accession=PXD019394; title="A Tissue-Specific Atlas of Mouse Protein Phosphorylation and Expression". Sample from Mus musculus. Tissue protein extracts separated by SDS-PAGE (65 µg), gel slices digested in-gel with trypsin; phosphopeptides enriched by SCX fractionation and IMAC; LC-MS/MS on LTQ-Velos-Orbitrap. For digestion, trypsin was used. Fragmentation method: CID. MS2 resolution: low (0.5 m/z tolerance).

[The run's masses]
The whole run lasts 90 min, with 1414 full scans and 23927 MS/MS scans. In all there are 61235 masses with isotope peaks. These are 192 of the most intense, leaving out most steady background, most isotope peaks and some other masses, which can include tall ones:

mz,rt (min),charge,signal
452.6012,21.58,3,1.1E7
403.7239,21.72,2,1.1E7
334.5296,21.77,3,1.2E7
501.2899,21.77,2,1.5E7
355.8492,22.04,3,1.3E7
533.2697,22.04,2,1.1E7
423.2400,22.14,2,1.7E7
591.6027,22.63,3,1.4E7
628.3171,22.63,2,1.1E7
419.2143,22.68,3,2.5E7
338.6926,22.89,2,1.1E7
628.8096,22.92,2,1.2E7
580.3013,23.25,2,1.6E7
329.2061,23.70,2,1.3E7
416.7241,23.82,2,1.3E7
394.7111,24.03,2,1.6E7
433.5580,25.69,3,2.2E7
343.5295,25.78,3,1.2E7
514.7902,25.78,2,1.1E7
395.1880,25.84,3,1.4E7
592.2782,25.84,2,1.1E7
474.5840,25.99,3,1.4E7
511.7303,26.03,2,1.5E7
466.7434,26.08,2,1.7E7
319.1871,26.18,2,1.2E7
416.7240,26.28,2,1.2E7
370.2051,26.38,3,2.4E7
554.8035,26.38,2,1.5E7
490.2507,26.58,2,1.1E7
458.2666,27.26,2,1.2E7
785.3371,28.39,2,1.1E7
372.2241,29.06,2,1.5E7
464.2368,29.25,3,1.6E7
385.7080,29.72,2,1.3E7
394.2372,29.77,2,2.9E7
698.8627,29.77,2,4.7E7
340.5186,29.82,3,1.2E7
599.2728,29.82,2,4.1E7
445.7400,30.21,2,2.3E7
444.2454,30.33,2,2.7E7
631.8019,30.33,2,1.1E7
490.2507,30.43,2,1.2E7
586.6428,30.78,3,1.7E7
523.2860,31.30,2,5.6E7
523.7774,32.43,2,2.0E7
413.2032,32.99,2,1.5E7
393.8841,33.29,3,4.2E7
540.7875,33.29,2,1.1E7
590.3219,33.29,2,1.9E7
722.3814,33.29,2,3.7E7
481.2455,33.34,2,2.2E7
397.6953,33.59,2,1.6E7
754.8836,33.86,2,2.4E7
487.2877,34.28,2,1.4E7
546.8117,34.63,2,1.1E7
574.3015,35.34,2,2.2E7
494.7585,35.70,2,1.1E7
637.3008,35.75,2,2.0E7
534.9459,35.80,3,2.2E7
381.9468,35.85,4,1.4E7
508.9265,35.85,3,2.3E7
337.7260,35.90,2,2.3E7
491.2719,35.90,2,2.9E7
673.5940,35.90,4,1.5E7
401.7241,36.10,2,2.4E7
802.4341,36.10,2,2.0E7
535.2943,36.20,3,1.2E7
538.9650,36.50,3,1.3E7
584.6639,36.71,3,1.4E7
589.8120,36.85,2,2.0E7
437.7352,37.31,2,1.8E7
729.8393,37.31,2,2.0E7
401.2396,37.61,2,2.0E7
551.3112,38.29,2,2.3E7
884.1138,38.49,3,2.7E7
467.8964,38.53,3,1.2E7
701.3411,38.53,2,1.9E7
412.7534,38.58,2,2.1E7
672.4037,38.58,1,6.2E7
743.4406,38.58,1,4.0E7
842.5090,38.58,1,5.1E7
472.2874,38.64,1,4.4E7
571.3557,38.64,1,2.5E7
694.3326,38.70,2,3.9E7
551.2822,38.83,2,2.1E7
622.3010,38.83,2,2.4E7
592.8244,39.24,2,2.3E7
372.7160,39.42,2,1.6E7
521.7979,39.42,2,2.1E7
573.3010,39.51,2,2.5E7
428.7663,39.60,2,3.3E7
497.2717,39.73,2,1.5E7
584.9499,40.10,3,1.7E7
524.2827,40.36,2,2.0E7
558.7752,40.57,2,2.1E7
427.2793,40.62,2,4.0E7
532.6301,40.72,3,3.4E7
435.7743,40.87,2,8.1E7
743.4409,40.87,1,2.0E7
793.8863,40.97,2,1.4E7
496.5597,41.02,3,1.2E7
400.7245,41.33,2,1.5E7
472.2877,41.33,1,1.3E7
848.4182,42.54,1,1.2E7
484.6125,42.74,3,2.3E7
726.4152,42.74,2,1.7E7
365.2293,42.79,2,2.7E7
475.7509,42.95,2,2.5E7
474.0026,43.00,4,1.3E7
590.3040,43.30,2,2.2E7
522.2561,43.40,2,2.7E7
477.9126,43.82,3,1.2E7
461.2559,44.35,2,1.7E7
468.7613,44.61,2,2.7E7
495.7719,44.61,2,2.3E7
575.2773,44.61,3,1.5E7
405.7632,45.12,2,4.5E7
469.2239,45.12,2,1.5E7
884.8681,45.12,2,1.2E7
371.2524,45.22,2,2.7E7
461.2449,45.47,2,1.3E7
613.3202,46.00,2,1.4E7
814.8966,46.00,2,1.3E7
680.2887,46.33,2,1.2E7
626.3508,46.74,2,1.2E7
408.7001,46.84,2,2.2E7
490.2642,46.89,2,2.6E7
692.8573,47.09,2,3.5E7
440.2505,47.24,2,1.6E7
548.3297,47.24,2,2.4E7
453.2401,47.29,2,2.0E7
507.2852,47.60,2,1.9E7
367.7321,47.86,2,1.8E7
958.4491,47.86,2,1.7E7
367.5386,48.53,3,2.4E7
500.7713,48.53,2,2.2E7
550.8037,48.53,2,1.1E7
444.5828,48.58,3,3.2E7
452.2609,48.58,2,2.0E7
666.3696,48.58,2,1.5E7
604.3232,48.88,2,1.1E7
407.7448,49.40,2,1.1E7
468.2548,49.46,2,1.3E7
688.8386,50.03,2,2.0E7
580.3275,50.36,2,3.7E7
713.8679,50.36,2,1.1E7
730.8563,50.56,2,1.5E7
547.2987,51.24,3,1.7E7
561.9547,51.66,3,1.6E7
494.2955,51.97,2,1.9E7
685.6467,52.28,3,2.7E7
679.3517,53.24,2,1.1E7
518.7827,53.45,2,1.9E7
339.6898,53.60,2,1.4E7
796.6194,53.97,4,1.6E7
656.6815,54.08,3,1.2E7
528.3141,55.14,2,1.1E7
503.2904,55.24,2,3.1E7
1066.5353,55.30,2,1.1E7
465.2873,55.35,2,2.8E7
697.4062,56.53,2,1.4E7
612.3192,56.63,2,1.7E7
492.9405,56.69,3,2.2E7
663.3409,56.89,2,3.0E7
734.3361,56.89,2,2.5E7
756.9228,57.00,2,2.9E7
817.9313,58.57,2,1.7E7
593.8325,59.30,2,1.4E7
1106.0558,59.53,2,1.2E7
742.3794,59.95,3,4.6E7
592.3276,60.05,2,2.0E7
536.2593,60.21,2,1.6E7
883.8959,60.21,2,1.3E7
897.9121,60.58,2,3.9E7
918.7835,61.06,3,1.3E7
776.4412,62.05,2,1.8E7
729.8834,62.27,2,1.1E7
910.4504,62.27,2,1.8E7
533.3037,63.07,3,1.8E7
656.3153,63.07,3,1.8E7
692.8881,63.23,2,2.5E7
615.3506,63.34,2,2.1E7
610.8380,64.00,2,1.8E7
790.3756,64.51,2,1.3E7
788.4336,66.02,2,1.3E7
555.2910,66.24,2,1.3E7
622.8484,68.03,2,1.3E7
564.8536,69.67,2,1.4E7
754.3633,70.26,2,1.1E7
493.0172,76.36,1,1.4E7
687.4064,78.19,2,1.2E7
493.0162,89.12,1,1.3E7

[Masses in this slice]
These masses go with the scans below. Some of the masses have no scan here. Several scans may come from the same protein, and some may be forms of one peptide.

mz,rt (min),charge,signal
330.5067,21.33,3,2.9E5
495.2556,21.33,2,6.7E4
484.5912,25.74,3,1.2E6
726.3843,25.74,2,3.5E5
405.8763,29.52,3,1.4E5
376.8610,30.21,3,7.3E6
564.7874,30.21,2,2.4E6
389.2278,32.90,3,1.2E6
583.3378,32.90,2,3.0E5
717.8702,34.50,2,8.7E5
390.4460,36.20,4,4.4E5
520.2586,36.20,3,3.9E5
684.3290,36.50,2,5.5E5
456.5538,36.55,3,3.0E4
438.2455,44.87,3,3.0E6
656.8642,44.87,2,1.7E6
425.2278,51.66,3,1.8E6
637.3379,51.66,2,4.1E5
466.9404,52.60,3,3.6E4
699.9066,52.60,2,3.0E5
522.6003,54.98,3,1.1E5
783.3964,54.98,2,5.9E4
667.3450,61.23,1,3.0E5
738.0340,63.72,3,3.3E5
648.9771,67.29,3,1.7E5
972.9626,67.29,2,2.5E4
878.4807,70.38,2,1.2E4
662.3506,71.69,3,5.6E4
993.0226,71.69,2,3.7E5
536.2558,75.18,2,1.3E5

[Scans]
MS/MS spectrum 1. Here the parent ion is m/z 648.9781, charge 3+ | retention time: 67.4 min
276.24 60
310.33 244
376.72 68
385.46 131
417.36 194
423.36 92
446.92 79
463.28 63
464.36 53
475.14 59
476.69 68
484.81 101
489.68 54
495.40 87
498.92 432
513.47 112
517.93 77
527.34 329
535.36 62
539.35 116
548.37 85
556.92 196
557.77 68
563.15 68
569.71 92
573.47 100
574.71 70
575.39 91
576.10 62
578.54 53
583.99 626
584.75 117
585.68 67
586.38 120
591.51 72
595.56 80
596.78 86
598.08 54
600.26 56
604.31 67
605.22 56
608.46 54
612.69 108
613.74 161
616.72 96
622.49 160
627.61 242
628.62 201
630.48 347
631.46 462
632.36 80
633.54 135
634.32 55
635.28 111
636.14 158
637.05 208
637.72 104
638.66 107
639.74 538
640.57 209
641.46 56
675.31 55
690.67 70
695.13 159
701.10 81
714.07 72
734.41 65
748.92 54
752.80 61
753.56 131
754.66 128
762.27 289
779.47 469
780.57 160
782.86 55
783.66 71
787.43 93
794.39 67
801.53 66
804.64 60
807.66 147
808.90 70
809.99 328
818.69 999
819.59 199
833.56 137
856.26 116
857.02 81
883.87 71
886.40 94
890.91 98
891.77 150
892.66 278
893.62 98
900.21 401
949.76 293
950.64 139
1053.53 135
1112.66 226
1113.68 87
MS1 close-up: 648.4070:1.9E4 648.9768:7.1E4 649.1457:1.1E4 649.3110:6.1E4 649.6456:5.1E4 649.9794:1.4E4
Ions assigned: 310.33: y2; 423.36: y3; 779.47: y6; 892.66: y7; 949.76: y8; 1112.66: y9; 556.92: y9++; 630.48: y10++; 539.35: b6; 833.56: b8; 417.36: b8++; 498.92: b9++; 1053.53: b10; 527.34: b10++; 583.99: b11++; 762.27: b14++; 818.69: b15++; 900.21: b16++; 780.57: y6 iso1; 893.62: y7 iso1; 950.64: y8 iso1; 1113.68: y9 iso1
Call: GAHSGEFM(ox)YGLENLLYK
Confidence: high
Runners-up: none
Source protein: Intermembrane lipid transfer protein VPS13C (Vps13c, Q8BX70)

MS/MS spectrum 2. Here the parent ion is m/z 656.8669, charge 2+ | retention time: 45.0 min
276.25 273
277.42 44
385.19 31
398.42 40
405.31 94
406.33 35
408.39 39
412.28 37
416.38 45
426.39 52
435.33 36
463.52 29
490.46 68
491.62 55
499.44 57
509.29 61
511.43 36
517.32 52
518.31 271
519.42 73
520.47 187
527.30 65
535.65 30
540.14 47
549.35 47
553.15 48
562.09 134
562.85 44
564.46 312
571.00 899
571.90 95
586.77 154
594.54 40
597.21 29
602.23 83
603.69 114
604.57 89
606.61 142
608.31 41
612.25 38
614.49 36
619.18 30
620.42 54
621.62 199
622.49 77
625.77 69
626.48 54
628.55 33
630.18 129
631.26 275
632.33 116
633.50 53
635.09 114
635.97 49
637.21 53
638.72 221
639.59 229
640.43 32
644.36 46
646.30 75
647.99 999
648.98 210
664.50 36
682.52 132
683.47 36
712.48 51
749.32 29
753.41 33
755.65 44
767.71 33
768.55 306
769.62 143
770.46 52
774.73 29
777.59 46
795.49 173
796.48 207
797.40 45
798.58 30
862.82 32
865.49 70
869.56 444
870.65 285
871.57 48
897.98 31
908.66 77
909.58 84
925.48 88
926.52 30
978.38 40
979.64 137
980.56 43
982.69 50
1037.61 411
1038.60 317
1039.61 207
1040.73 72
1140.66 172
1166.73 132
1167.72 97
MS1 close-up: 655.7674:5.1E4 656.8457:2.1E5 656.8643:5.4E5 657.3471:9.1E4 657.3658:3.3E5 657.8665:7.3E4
Ions assigned: 276.25: y2; 405.31: y3; 518.31: y4; 768.55: y6; 869.56: y7; 982.69: y8; 1039.61: y9; 520.47: y9++; 1140.66: y10; 571.00: y10++; 606.61: y11++; 682.52: b7; 795.49: b8; 908.66: b9; 1037.61: b10; 614.49: y5-NH3; 527.30: b6-H2O; 416.38: a5; 517.32: a6; 647.99: parent-H2O++; 406.33: y3 iso1; 519.42: y4 iso1; 683.47: b7 iso1; 769.62: y6 iso1; 870.65: y7 iso1; 1038.60: b10 iso1; 1040.73: y9 iso1
Call: TATGLTHIIETR
Confidence: high
Runners-up: none
Source protein: Intermembrane lipid transfer protein VPS13C (Vps13c, Q8BX70)

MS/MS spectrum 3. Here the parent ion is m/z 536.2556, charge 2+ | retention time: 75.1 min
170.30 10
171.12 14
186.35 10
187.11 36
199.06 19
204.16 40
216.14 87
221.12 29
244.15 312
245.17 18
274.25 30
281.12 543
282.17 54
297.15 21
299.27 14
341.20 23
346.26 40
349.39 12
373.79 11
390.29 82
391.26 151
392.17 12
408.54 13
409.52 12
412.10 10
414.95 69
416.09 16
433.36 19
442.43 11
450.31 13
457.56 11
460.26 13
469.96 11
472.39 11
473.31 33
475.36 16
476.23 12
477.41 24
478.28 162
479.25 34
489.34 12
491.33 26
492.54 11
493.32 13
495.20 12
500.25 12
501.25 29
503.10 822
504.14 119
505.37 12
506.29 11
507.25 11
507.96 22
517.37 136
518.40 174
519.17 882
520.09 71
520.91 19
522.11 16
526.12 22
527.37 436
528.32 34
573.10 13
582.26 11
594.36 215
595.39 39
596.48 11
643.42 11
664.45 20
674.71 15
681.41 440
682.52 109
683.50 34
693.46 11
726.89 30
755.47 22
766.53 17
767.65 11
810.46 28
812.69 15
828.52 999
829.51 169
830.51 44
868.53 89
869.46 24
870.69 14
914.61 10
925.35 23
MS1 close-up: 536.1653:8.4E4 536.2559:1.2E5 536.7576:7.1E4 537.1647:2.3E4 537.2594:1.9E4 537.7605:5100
Ions assigned: 204.16: y2; 390.29: y3; 594.36: y5; 681.41: y6; 341.20: y6++; 828.52: y7; 414.95: y7++; 507.96: y8++; 244.15: b2; 391.26: b3; 478.28: b4; 868.53: b7; 925.35: b8; 187.11: y2-NH3; 810.46: y7-H2O; 517.37: b5-H2O; 216.14: a2; 527.37: parent-H2O++; 392.17: b3 iso1; 479.25: b4 iso1; 595.39: y5 iso1; 682.52: y6 iso1; 829.51: y7 iso1; 869.46: b7 iso1
Call: GWFSGFWGK
Confidence: high
Runners-up: none
Source protein: Intermembrane lipid transfer protein VPS13C (Vps13c, Q8BX70)

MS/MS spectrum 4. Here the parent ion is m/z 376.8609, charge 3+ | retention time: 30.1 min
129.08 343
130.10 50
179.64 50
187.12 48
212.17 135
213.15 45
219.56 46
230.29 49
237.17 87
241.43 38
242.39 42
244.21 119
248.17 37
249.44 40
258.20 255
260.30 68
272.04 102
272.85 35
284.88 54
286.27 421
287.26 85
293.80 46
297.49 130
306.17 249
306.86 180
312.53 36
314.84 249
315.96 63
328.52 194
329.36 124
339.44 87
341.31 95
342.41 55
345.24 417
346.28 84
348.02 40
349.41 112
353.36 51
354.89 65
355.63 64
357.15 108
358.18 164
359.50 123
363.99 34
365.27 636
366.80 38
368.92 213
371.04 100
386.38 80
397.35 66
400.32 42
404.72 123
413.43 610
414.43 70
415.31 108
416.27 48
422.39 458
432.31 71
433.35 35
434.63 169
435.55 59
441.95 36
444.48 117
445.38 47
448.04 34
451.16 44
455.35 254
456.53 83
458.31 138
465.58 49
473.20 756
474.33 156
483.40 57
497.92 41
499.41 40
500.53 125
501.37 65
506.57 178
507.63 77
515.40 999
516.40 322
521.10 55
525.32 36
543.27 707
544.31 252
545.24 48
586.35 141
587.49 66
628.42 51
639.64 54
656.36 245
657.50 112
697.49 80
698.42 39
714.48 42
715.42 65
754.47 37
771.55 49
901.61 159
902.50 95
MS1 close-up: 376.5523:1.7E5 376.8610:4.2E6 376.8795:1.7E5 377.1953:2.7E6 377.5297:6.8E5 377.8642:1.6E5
Ions assigned: 359.50: y3; 473.20: y4; 306.17: y5++; 697.49: y6; 349.41: y6++; 258.20: b2; 345.24: b3; 432.31: b4; 656.36: b6; 129.08: y1-H2O; 341.31: y3-H2O; 455.35: y4-H2O; 415.31: b4-NH3; 371.04: parent-H2O+++; 456.53: y4-H2O iso1; 474.33: y4 iso1; 657.50: b6 iso1; 698.42: y6 iso1
Call: QESSSHNVIK
Confidence: high
Runners-up: none
Source protein: Xin actin-binding repeat-containing protein 2 (Xirp2, Q4U4S6)

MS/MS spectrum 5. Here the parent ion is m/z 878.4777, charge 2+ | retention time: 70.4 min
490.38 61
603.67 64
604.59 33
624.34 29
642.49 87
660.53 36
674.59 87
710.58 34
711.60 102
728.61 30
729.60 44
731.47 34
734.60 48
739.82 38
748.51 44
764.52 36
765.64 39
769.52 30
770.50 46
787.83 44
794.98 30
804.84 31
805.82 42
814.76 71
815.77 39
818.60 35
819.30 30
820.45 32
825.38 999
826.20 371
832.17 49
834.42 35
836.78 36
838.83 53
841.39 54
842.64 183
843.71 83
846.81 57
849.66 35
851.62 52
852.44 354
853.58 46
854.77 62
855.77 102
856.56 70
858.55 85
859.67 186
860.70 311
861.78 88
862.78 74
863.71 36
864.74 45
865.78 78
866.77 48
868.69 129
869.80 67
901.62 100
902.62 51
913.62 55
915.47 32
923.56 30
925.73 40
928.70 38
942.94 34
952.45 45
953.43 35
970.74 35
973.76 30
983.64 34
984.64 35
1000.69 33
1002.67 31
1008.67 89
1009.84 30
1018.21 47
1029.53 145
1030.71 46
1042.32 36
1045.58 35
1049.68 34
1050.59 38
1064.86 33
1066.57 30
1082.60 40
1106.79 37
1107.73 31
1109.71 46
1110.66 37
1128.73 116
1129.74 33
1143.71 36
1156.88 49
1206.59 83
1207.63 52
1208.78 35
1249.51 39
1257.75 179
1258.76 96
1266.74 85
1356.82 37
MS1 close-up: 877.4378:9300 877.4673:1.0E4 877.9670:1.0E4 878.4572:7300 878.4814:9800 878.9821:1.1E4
Ions assigned: 490.38: y4; 674.59: y6; 901.62: y8; 1029.53: y9; 1128.73: y10; 1257.75: y11; 1356.82: y12; 1082.60: b10; 1266.74: b12; 769.52: y7-H2O; 770.50: y7-NH3; 952.45: b9-NH3; 902.62: y8 iso1; 953.43: b9-NH3 iso1; 1030.71: y9 iso1; 1129.74: y10 iso1; 1258.76: y11 iso1
Call: LDGNVEVQNIAIELTK
Confidence: high
Runners-up: none
Source protein: Intermembrane lipid transfer protein VPS13C (Vps13c, Q8BX70)

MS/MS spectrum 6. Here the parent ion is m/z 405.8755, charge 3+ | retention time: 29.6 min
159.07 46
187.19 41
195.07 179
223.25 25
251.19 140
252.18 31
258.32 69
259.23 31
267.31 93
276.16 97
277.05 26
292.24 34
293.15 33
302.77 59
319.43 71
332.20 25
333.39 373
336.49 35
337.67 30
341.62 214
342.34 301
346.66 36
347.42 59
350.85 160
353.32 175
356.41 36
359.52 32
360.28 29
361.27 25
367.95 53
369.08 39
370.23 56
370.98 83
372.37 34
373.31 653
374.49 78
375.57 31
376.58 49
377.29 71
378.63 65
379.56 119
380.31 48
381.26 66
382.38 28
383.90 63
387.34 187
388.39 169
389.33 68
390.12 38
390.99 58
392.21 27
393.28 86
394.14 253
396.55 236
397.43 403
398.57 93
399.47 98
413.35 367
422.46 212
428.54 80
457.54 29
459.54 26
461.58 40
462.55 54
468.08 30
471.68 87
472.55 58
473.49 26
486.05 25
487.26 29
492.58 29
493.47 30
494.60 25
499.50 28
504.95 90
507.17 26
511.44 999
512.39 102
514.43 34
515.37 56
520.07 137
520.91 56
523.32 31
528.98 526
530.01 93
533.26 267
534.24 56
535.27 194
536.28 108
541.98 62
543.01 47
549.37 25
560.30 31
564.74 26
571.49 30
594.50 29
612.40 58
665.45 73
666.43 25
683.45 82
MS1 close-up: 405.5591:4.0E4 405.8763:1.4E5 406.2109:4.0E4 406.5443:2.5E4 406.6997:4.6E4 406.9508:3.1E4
Ions assigned: nothing assigned
Call: not identified

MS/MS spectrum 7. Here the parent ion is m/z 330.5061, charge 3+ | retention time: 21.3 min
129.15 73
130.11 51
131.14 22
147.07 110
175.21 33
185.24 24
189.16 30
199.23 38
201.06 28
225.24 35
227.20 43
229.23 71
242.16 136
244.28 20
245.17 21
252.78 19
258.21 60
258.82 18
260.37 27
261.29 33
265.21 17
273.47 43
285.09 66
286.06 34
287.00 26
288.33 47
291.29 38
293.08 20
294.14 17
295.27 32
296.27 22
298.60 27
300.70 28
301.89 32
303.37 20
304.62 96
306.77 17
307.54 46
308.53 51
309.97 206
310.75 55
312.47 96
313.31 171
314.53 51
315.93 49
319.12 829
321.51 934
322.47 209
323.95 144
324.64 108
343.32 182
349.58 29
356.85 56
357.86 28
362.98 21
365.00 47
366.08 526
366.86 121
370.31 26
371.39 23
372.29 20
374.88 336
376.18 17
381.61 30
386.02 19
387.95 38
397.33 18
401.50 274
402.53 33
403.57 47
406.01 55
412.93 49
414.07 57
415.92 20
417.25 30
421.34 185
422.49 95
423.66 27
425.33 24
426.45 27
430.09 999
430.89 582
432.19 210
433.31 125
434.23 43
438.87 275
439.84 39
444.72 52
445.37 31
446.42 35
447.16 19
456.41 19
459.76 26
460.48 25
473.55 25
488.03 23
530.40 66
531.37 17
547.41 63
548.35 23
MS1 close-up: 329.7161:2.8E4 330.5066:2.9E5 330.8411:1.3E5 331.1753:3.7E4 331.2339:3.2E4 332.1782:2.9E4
Ions assigned: 147.07: y1; 258.21: b2; 366.08: b6++; 242.16: y2-H2O or b4-H2O++; 324.64: parent-H2O+++
Call: QESRNDLK
Confidence: fairly high
Runners-up: none
Source protein: Synaptopodin-2 (Synpo2, E9Q1U2)

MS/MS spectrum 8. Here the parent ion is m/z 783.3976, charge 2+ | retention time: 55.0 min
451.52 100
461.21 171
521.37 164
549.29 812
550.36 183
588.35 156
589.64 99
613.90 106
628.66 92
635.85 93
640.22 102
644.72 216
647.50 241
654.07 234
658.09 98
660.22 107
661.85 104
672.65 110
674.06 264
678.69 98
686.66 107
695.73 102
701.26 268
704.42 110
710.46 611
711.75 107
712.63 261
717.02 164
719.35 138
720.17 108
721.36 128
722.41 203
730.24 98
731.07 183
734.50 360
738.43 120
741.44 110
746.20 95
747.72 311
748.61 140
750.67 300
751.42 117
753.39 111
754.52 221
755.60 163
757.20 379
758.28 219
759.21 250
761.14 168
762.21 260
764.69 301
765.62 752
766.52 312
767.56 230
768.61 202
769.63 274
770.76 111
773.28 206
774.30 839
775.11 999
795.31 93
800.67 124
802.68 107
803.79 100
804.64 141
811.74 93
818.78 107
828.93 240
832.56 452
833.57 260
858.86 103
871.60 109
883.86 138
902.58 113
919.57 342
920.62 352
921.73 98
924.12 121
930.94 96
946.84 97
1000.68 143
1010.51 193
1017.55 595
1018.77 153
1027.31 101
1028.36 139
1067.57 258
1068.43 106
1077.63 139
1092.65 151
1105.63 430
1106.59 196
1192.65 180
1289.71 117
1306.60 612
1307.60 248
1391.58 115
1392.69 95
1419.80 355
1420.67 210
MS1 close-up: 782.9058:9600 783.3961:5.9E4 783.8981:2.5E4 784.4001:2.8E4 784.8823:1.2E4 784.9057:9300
Ions assigned: 647.50: y5; 734.50: y6; 920.62: y7; 1017.55: y8; 549.29: b4; 832.56: b6; 919.57: b7; 1105.63: b8; 1192.65: b9; 1306.60: b10; 1419.80: b11; 710.46: b11++; 1289.71: b10-NH3; 521.37: a4; 902.58: y7-H2O or b7-NH3; 774.30: parent-H2O++; 550.36: b4 iso1; 833.57: b6 iso1; 921.73: y7 iso1; 1106.59: b8 iso1; 1307.60: b10 iso1; 1420.67: b11 iso1
Call: RYTQPWSWSNIK
Confidence: high
Runners-up: none
Source protein: Intermembrane lipid transfer protein VPS13C (Vps13c, Q8BX70)

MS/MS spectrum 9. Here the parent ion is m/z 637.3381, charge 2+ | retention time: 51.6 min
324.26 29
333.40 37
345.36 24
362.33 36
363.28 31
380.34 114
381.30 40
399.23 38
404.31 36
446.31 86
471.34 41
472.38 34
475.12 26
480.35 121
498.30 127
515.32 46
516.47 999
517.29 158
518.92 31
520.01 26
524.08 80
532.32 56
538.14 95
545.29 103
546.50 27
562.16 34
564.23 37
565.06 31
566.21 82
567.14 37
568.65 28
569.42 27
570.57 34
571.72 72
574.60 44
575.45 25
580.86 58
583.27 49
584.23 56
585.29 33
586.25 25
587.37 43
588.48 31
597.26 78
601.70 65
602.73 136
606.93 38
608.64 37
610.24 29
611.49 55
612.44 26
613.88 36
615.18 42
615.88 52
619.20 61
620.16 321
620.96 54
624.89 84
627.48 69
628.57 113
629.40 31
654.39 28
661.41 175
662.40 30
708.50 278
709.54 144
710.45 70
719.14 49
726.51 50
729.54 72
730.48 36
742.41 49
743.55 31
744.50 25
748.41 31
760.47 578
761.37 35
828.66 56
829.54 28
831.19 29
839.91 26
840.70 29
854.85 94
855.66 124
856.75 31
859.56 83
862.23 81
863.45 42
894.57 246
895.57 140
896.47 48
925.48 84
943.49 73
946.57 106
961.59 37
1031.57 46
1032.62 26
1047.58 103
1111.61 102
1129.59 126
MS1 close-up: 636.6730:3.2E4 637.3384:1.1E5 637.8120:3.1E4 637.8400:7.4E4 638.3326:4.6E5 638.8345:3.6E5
Ions assigned: 345.36: y3; 446.31: y4; 545.29: y5; 708.50: y6; 894.57: y7; 1031.57: y8; 516.47: y8++; 380.34: b3; 566.21: b4; 362.33: b3-H2O; 628.57: parent-H2O++; 381.30: b3 iso1; 567.14: b4 iso1; 709.54: y6 iso1; 895.57: y7 iso1; 1032.62: y8 iso1
Call: LEHWYVTGLR
Confidence: high
Runners-up: none
Source protein: Intermembrane lipid transfer protein VPS13C (Vps13c, Q8BX70)

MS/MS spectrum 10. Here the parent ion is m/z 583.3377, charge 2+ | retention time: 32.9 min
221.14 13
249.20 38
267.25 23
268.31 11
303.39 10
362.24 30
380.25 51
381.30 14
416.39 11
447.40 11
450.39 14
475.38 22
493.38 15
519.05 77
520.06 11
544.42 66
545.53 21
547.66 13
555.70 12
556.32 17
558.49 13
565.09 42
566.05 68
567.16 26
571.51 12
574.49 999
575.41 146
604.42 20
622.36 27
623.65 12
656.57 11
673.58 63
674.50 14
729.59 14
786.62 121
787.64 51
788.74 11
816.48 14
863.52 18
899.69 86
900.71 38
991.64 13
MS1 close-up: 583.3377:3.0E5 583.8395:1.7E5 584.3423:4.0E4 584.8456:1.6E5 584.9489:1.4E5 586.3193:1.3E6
Ions assigned: 416.39: y3; 544.42: y4; 673.58: y5; 786.62: y6; 899.69: y7; 519.05: y8++; 267.25: b2; 380.25: b3; 493.38: b4; 622.36: b5; 863.52: b7; 991.64: b8; 249.20: b2-H2O; 362.24: b3-H2O; 475.38: b4-H2O; 604.42: b5-H2O; 574.49: parent-H2O++; 381.30: b3 iso1; 545.53: y4 iso1; 674.50: y5 iso1; 787.64: y6 iso1; 900.71: y7 iso1
Call: EHILEQLKR
Confidence: high
Runners-up: none
Source protein: Intermembrane lipid transfer protein VPS13C (Vps13c, Q8BX70)

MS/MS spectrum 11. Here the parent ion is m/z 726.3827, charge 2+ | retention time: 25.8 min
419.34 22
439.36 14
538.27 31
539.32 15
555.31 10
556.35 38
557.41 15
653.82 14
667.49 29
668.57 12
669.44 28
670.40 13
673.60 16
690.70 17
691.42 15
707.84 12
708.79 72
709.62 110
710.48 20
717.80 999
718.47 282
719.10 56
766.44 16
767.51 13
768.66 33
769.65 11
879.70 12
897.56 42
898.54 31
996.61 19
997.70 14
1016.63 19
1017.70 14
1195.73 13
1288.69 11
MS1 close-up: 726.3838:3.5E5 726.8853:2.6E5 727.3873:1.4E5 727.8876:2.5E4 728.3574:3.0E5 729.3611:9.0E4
Ions assigned: 419.34: y4; 556.35: y5; 669.44: y6; 768.66: y7; 897.56: y8; 667.49: b6-NH3; 717.80: parent-H2O++; 557.41: y5 iso1; 668.57: b6-NH3 iso1; 670.40: y6 iso1; 769.65: y7 iso1
Call: QQAQVEVIHSGQK
Confidence: high
Runners-up: none
Source protein: Intermembrane lipid transfer protein VPS13C (Vps13c, Q8BX70)

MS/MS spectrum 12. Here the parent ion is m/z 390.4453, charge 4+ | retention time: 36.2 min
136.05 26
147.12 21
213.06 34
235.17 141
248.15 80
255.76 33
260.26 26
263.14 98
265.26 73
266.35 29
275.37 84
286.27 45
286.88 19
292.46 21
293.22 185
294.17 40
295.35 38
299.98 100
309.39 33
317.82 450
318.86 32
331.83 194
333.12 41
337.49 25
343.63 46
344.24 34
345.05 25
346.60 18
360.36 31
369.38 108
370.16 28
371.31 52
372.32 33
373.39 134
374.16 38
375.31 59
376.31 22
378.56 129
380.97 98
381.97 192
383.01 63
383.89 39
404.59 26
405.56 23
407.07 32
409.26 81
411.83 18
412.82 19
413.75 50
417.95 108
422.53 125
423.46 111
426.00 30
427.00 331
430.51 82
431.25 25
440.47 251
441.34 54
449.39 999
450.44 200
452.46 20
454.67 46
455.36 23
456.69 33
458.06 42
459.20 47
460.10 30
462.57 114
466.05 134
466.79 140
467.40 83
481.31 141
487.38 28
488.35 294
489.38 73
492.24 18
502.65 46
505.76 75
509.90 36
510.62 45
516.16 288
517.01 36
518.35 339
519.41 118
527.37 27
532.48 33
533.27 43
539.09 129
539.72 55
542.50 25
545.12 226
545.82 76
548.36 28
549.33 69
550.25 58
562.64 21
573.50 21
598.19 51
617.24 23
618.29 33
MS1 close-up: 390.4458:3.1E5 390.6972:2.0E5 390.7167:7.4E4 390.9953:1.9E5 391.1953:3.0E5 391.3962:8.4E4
Ions assigned: 549.33: b4; 449.39: y7++ or y3
Call: YKPC(cam)LPLHTNC(cam)R
Confidence: fairly high
Runners-up: none
Source protein: Intermembrane lipid transfer protein VPS13C (Vps13c, Q8BX70)

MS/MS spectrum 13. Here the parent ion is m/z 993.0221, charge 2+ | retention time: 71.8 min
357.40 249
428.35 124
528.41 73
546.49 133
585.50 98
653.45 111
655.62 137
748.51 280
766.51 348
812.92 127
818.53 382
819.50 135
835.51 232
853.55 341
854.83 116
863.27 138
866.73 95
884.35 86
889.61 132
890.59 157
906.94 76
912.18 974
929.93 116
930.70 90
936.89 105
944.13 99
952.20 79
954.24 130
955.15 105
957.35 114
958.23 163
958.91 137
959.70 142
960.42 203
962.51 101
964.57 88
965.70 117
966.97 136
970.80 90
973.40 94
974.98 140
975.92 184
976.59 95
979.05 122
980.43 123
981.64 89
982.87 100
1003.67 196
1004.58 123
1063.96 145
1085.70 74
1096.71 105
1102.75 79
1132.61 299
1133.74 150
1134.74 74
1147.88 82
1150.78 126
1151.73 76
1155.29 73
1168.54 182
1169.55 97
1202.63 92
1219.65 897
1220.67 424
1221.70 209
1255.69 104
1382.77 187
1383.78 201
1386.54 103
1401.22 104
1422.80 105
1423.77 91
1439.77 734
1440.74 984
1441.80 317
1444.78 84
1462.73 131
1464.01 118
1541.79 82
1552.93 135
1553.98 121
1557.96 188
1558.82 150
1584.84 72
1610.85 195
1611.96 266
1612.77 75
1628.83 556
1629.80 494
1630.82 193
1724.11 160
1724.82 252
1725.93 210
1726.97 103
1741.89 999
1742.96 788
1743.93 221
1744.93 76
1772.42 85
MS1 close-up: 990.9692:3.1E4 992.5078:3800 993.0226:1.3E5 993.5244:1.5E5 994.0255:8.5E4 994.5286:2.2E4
Ions assigned: 357.40: y3; 428.35: y4; 818.53: y7; 889.61: y8; 1003.67: y9; 1132.61: y10; 1219.65: y11; 1382.77: y12; 1439.77: y13; 1552.93: y14; 546.49: b5; 766.51: b7; 853.55: b8; 1096.71: b10; 1444.78: b13; 1628.83: b15; 1741.89: b16; 1202.63: y11-NH3; 528.41: b5-H2O; 748.51: b7-H2O; 835.51: b8-H2O; 964.57: b9-H2O; 1610.85: b15-H2O; 1724.82: y16 or b16-NH3; 819.50: y7 iso1; 1004.58: y9 iso1; 1133.74: y10 iso1; 1220.67: y11 iso1; 1383.78: y12 iso1; 1553.98: y14 iso1; 1629.80: b15 iso1; 1742.96: b16 iso1
Call: LFTAIGYSENAYNLALPK
Confidence: high
Runners-up: none
Source protein: Intermembrane lipid transfer protein VPS13C (Vps13c, Q8BX70)

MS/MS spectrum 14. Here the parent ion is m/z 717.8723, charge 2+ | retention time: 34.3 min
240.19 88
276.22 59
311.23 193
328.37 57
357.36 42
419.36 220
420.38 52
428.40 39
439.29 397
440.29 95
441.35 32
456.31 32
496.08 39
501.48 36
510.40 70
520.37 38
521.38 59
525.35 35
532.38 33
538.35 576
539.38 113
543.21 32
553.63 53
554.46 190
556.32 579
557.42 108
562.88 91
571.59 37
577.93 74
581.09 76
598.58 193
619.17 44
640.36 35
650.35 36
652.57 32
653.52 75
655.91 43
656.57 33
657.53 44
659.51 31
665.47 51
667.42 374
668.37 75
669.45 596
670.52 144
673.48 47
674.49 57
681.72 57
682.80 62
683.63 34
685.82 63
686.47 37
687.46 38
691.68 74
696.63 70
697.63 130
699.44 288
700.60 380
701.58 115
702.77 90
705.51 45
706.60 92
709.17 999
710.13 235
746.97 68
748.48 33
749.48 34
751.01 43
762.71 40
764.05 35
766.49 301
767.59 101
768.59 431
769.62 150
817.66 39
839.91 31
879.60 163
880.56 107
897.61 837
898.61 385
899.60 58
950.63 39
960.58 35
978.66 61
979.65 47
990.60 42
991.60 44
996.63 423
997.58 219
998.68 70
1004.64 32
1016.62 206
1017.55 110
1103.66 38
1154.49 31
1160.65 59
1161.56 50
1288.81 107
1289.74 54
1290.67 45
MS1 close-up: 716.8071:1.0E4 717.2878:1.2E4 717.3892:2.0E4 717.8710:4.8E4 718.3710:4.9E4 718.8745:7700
Relative to scan 11, the neutral mass is about 17.02 Da lighter. The peaks in common include scan 11's y4, y5, y6, y7 and y8.
Ions assigned: 419.36: y4; 556.32: y5; 669.45: y6; 768.59: y7; 897.61: y8; 996.63: y9; 562.88: y10++; 598.58: y11++; 240.19: b2; 311.23: b3; 439.29: b4; 538.35: b5; 667.42: b6; 766.49: b7; 879.60: b8; 1016.62: b9; 1103.66: b10; 1160.65: b11; 1288.81: b12; 978.66: y9-H2O; 520.37: b5-H2O; 521.38: b5-NH3; 650.35: b6-NH3; 748.48: b7-H2O; 749.48: b7-NH3; 510.40: a5; 709.17: parent-H2O++; 420.38: y4 iso1; 440.29: b4 iso1; 557.42: y5 iso1; 668.37: b6 iso1; 670.52: y6 iso1; 767.59: b7 iso1; 769.62: y7 iso1; 898.61: y8 iso1; 997.58: y9 iso1; 1017.55: b9 iso1; 1161.56: b11 iso1; 1289.74: b12 iso1
Call: (pyro)-QQAQVEVIHSGQK
Confidence: high
Runners-up: none
Source protein: Intermembrane lipid transfer protein VPS13C (Vps13c, Q8BX70)

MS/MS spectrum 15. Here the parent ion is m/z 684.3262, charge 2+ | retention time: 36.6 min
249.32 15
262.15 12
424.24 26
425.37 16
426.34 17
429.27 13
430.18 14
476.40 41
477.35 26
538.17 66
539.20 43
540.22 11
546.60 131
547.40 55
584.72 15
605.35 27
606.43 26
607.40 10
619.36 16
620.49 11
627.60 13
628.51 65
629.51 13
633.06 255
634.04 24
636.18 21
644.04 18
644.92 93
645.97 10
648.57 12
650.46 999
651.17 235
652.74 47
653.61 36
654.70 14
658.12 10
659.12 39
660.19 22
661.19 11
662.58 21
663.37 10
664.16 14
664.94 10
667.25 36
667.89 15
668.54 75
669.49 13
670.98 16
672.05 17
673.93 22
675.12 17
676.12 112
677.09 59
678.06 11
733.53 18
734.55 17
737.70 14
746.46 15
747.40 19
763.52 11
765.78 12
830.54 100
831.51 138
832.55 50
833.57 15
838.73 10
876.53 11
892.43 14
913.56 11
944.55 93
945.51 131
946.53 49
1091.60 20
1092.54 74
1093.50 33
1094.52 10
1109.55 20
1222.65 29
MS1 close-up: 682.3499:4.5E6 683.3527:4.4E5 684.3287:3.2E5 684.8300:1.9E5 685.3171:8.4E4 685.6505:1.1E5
Ions assigned: 476.40: y4; 605.35: y5; 830.54: y8; 944.55: y9; 546.60: y10++; 424.24: b3; 538.17: b4
Call: LYM(ox)NPGAESELK
Confidence: high
Runners-up: none
Source protein: Intermembrane lipid transfer protein VPS13C (Vps13c, Q8BX70)

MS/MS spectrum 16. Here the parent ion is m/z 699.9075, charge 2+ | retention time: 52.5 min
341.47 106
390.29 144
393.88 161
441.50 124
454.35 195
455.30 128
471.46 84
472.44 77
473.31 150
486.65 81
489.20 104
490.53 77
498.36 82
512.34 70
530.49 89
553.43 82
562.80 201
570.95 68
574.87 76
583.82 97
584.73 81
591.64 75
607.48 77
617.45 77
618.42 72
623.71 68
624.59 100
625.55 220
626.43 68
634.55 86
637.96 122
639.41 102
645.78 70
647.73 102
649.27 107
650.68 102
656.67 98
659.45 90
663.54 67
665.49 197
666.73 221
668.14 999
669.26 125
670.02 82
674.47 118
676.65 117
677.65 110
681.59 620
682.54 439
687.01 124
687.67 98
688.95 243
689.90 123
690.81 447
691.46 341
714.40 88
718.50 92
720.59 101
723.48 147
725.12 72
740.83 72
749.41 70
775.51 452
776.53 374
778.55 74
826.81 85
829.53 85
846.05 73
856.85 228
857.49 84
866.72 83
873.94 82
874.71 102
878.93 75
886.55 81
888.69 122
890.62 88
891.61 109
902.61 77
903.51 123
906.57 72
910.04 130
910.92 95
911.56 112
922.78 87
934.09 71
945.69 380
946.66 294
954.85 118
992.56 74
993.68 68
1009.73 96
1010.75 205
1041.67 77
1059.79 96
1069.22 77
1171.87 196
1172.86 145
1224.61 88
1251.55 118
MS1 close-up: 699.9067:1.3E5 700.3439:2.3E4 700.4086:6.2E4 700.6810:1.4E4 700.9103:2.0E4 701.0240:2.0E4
Ions assigned: 390.29: y3; 489.20: y4; 617.45: y5; 718.50: y6; 775.51: y7; 888.69: y8; 945.69: y9; 1171.87: y11; 650.68: y12++; 341.47: b3; 454.35: b4; 624.59: b6; 681.59: b7; 1009.73: b10; 1224.61: b12; 1041.67: y10-NH3; 607.48: b6-NH3; 663.54: b7-H2O; 992.56: b10-NH3; 690.81: parent-H2O++; 946.66: y9 iso1; 1172.86: y11 iso1
Call: VQIIGLGTQVSQR
Confidence: high
Runners-up: none
Source protein: Intermembrane lipid transfer protein VPS13C (Vps13c, Q8BX70)

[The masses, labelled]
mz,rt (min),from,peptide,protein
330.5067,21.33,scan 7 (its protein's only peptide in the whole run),QESRNDLK,Synpo2 (rests on one peptide)
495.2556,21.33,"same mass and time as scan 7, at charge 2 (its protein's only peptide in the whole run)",QESRNDLK,Synpo2 (rests on one peptide)
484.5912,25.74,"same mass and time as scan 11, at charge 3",QQAQVEVIHSGQK,Vps13c
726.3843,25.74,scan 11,QQAQVEVIHSGQK,Vps13c
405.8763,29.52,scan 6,unassigned,-
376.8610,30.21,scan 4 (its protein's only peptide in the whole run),QESSSHNVIK,Xirp2 (rests on one peptide)
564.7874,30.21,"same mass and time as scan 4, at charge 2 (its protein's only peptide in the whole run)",QESSSHNVIK,Xirp2 (rests on one peptide)
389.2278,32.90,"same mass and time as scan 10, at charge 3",EHILEQLKR,Vps13c
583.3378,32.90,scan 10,EHILEQLKR,Vps13c
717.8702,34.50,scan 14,(pyro)-QQAQVEVIHSGQK,Vps13c
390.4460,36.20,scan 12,YKPC(cam)LPLHTNC(cam)R,Vps13c
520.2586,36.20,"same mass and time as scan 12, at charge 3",YKPC(cam)LPLHTNC(cam)R,Vps13c
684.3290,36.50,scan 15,LYM(ox)NPGAESELK,Vps13c
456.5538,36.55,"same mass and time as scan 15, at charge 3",LYM(ox)NPGAESELK,Vps13c
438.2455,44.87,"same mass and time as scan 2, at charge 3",TATGLTHIIETR,Vps13c
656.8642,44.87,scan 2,TATGLTHIIETR,Vps13c
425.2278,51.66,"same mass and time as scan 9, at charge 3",LEHWYVTGLR,Vps13c
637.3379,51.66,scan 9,LEHWYVTGLR,Vps13c
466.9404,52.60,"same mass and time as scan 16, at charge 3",VQIIGLGTQVSQR,Vps13c
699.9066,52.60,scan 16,VQIIGLGTQVSQR,Vps13c
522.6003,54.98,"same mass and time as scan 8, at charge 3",RYTQPWSWSNIK,Vps13c
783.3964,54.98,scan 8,RYTQPWSWSNIK,Vps13c
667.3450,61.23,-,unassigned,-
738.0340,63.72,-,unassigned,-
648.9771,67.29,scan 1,GAHSGEFM(ox)YGLENLLYK,Vps13c
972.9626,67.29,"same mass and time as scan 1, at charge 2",GAHSGEFM(ox)YGLENLLYK,Vps13c
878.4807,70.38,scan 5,LDGNVEVQNIAIELTK,Vps13c
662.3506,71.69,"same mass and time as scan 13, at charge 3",LFTAIGYSENAYNLALPK,Vps13c
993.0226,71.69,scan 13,LFTAIGYSENAYNLALPK,Vps13c
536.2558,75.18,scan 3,GWFSGFWGK,Vps13c

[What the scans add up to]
- Scans 1, 2, 3, 5, 8, 9, 10, 11, 12, 13, 14, 15 and 16: 12 peptides of Intermembrane lipid transfer protein VPS13C (Vps13c, Q8BX70). These scans cover residues 129-145, 272-280, 305-316, 320-335, 360-371, 388-399, 446-458, 471-479, 507-524, 554-566, 578-587 and 673-684 of its 3748 residues.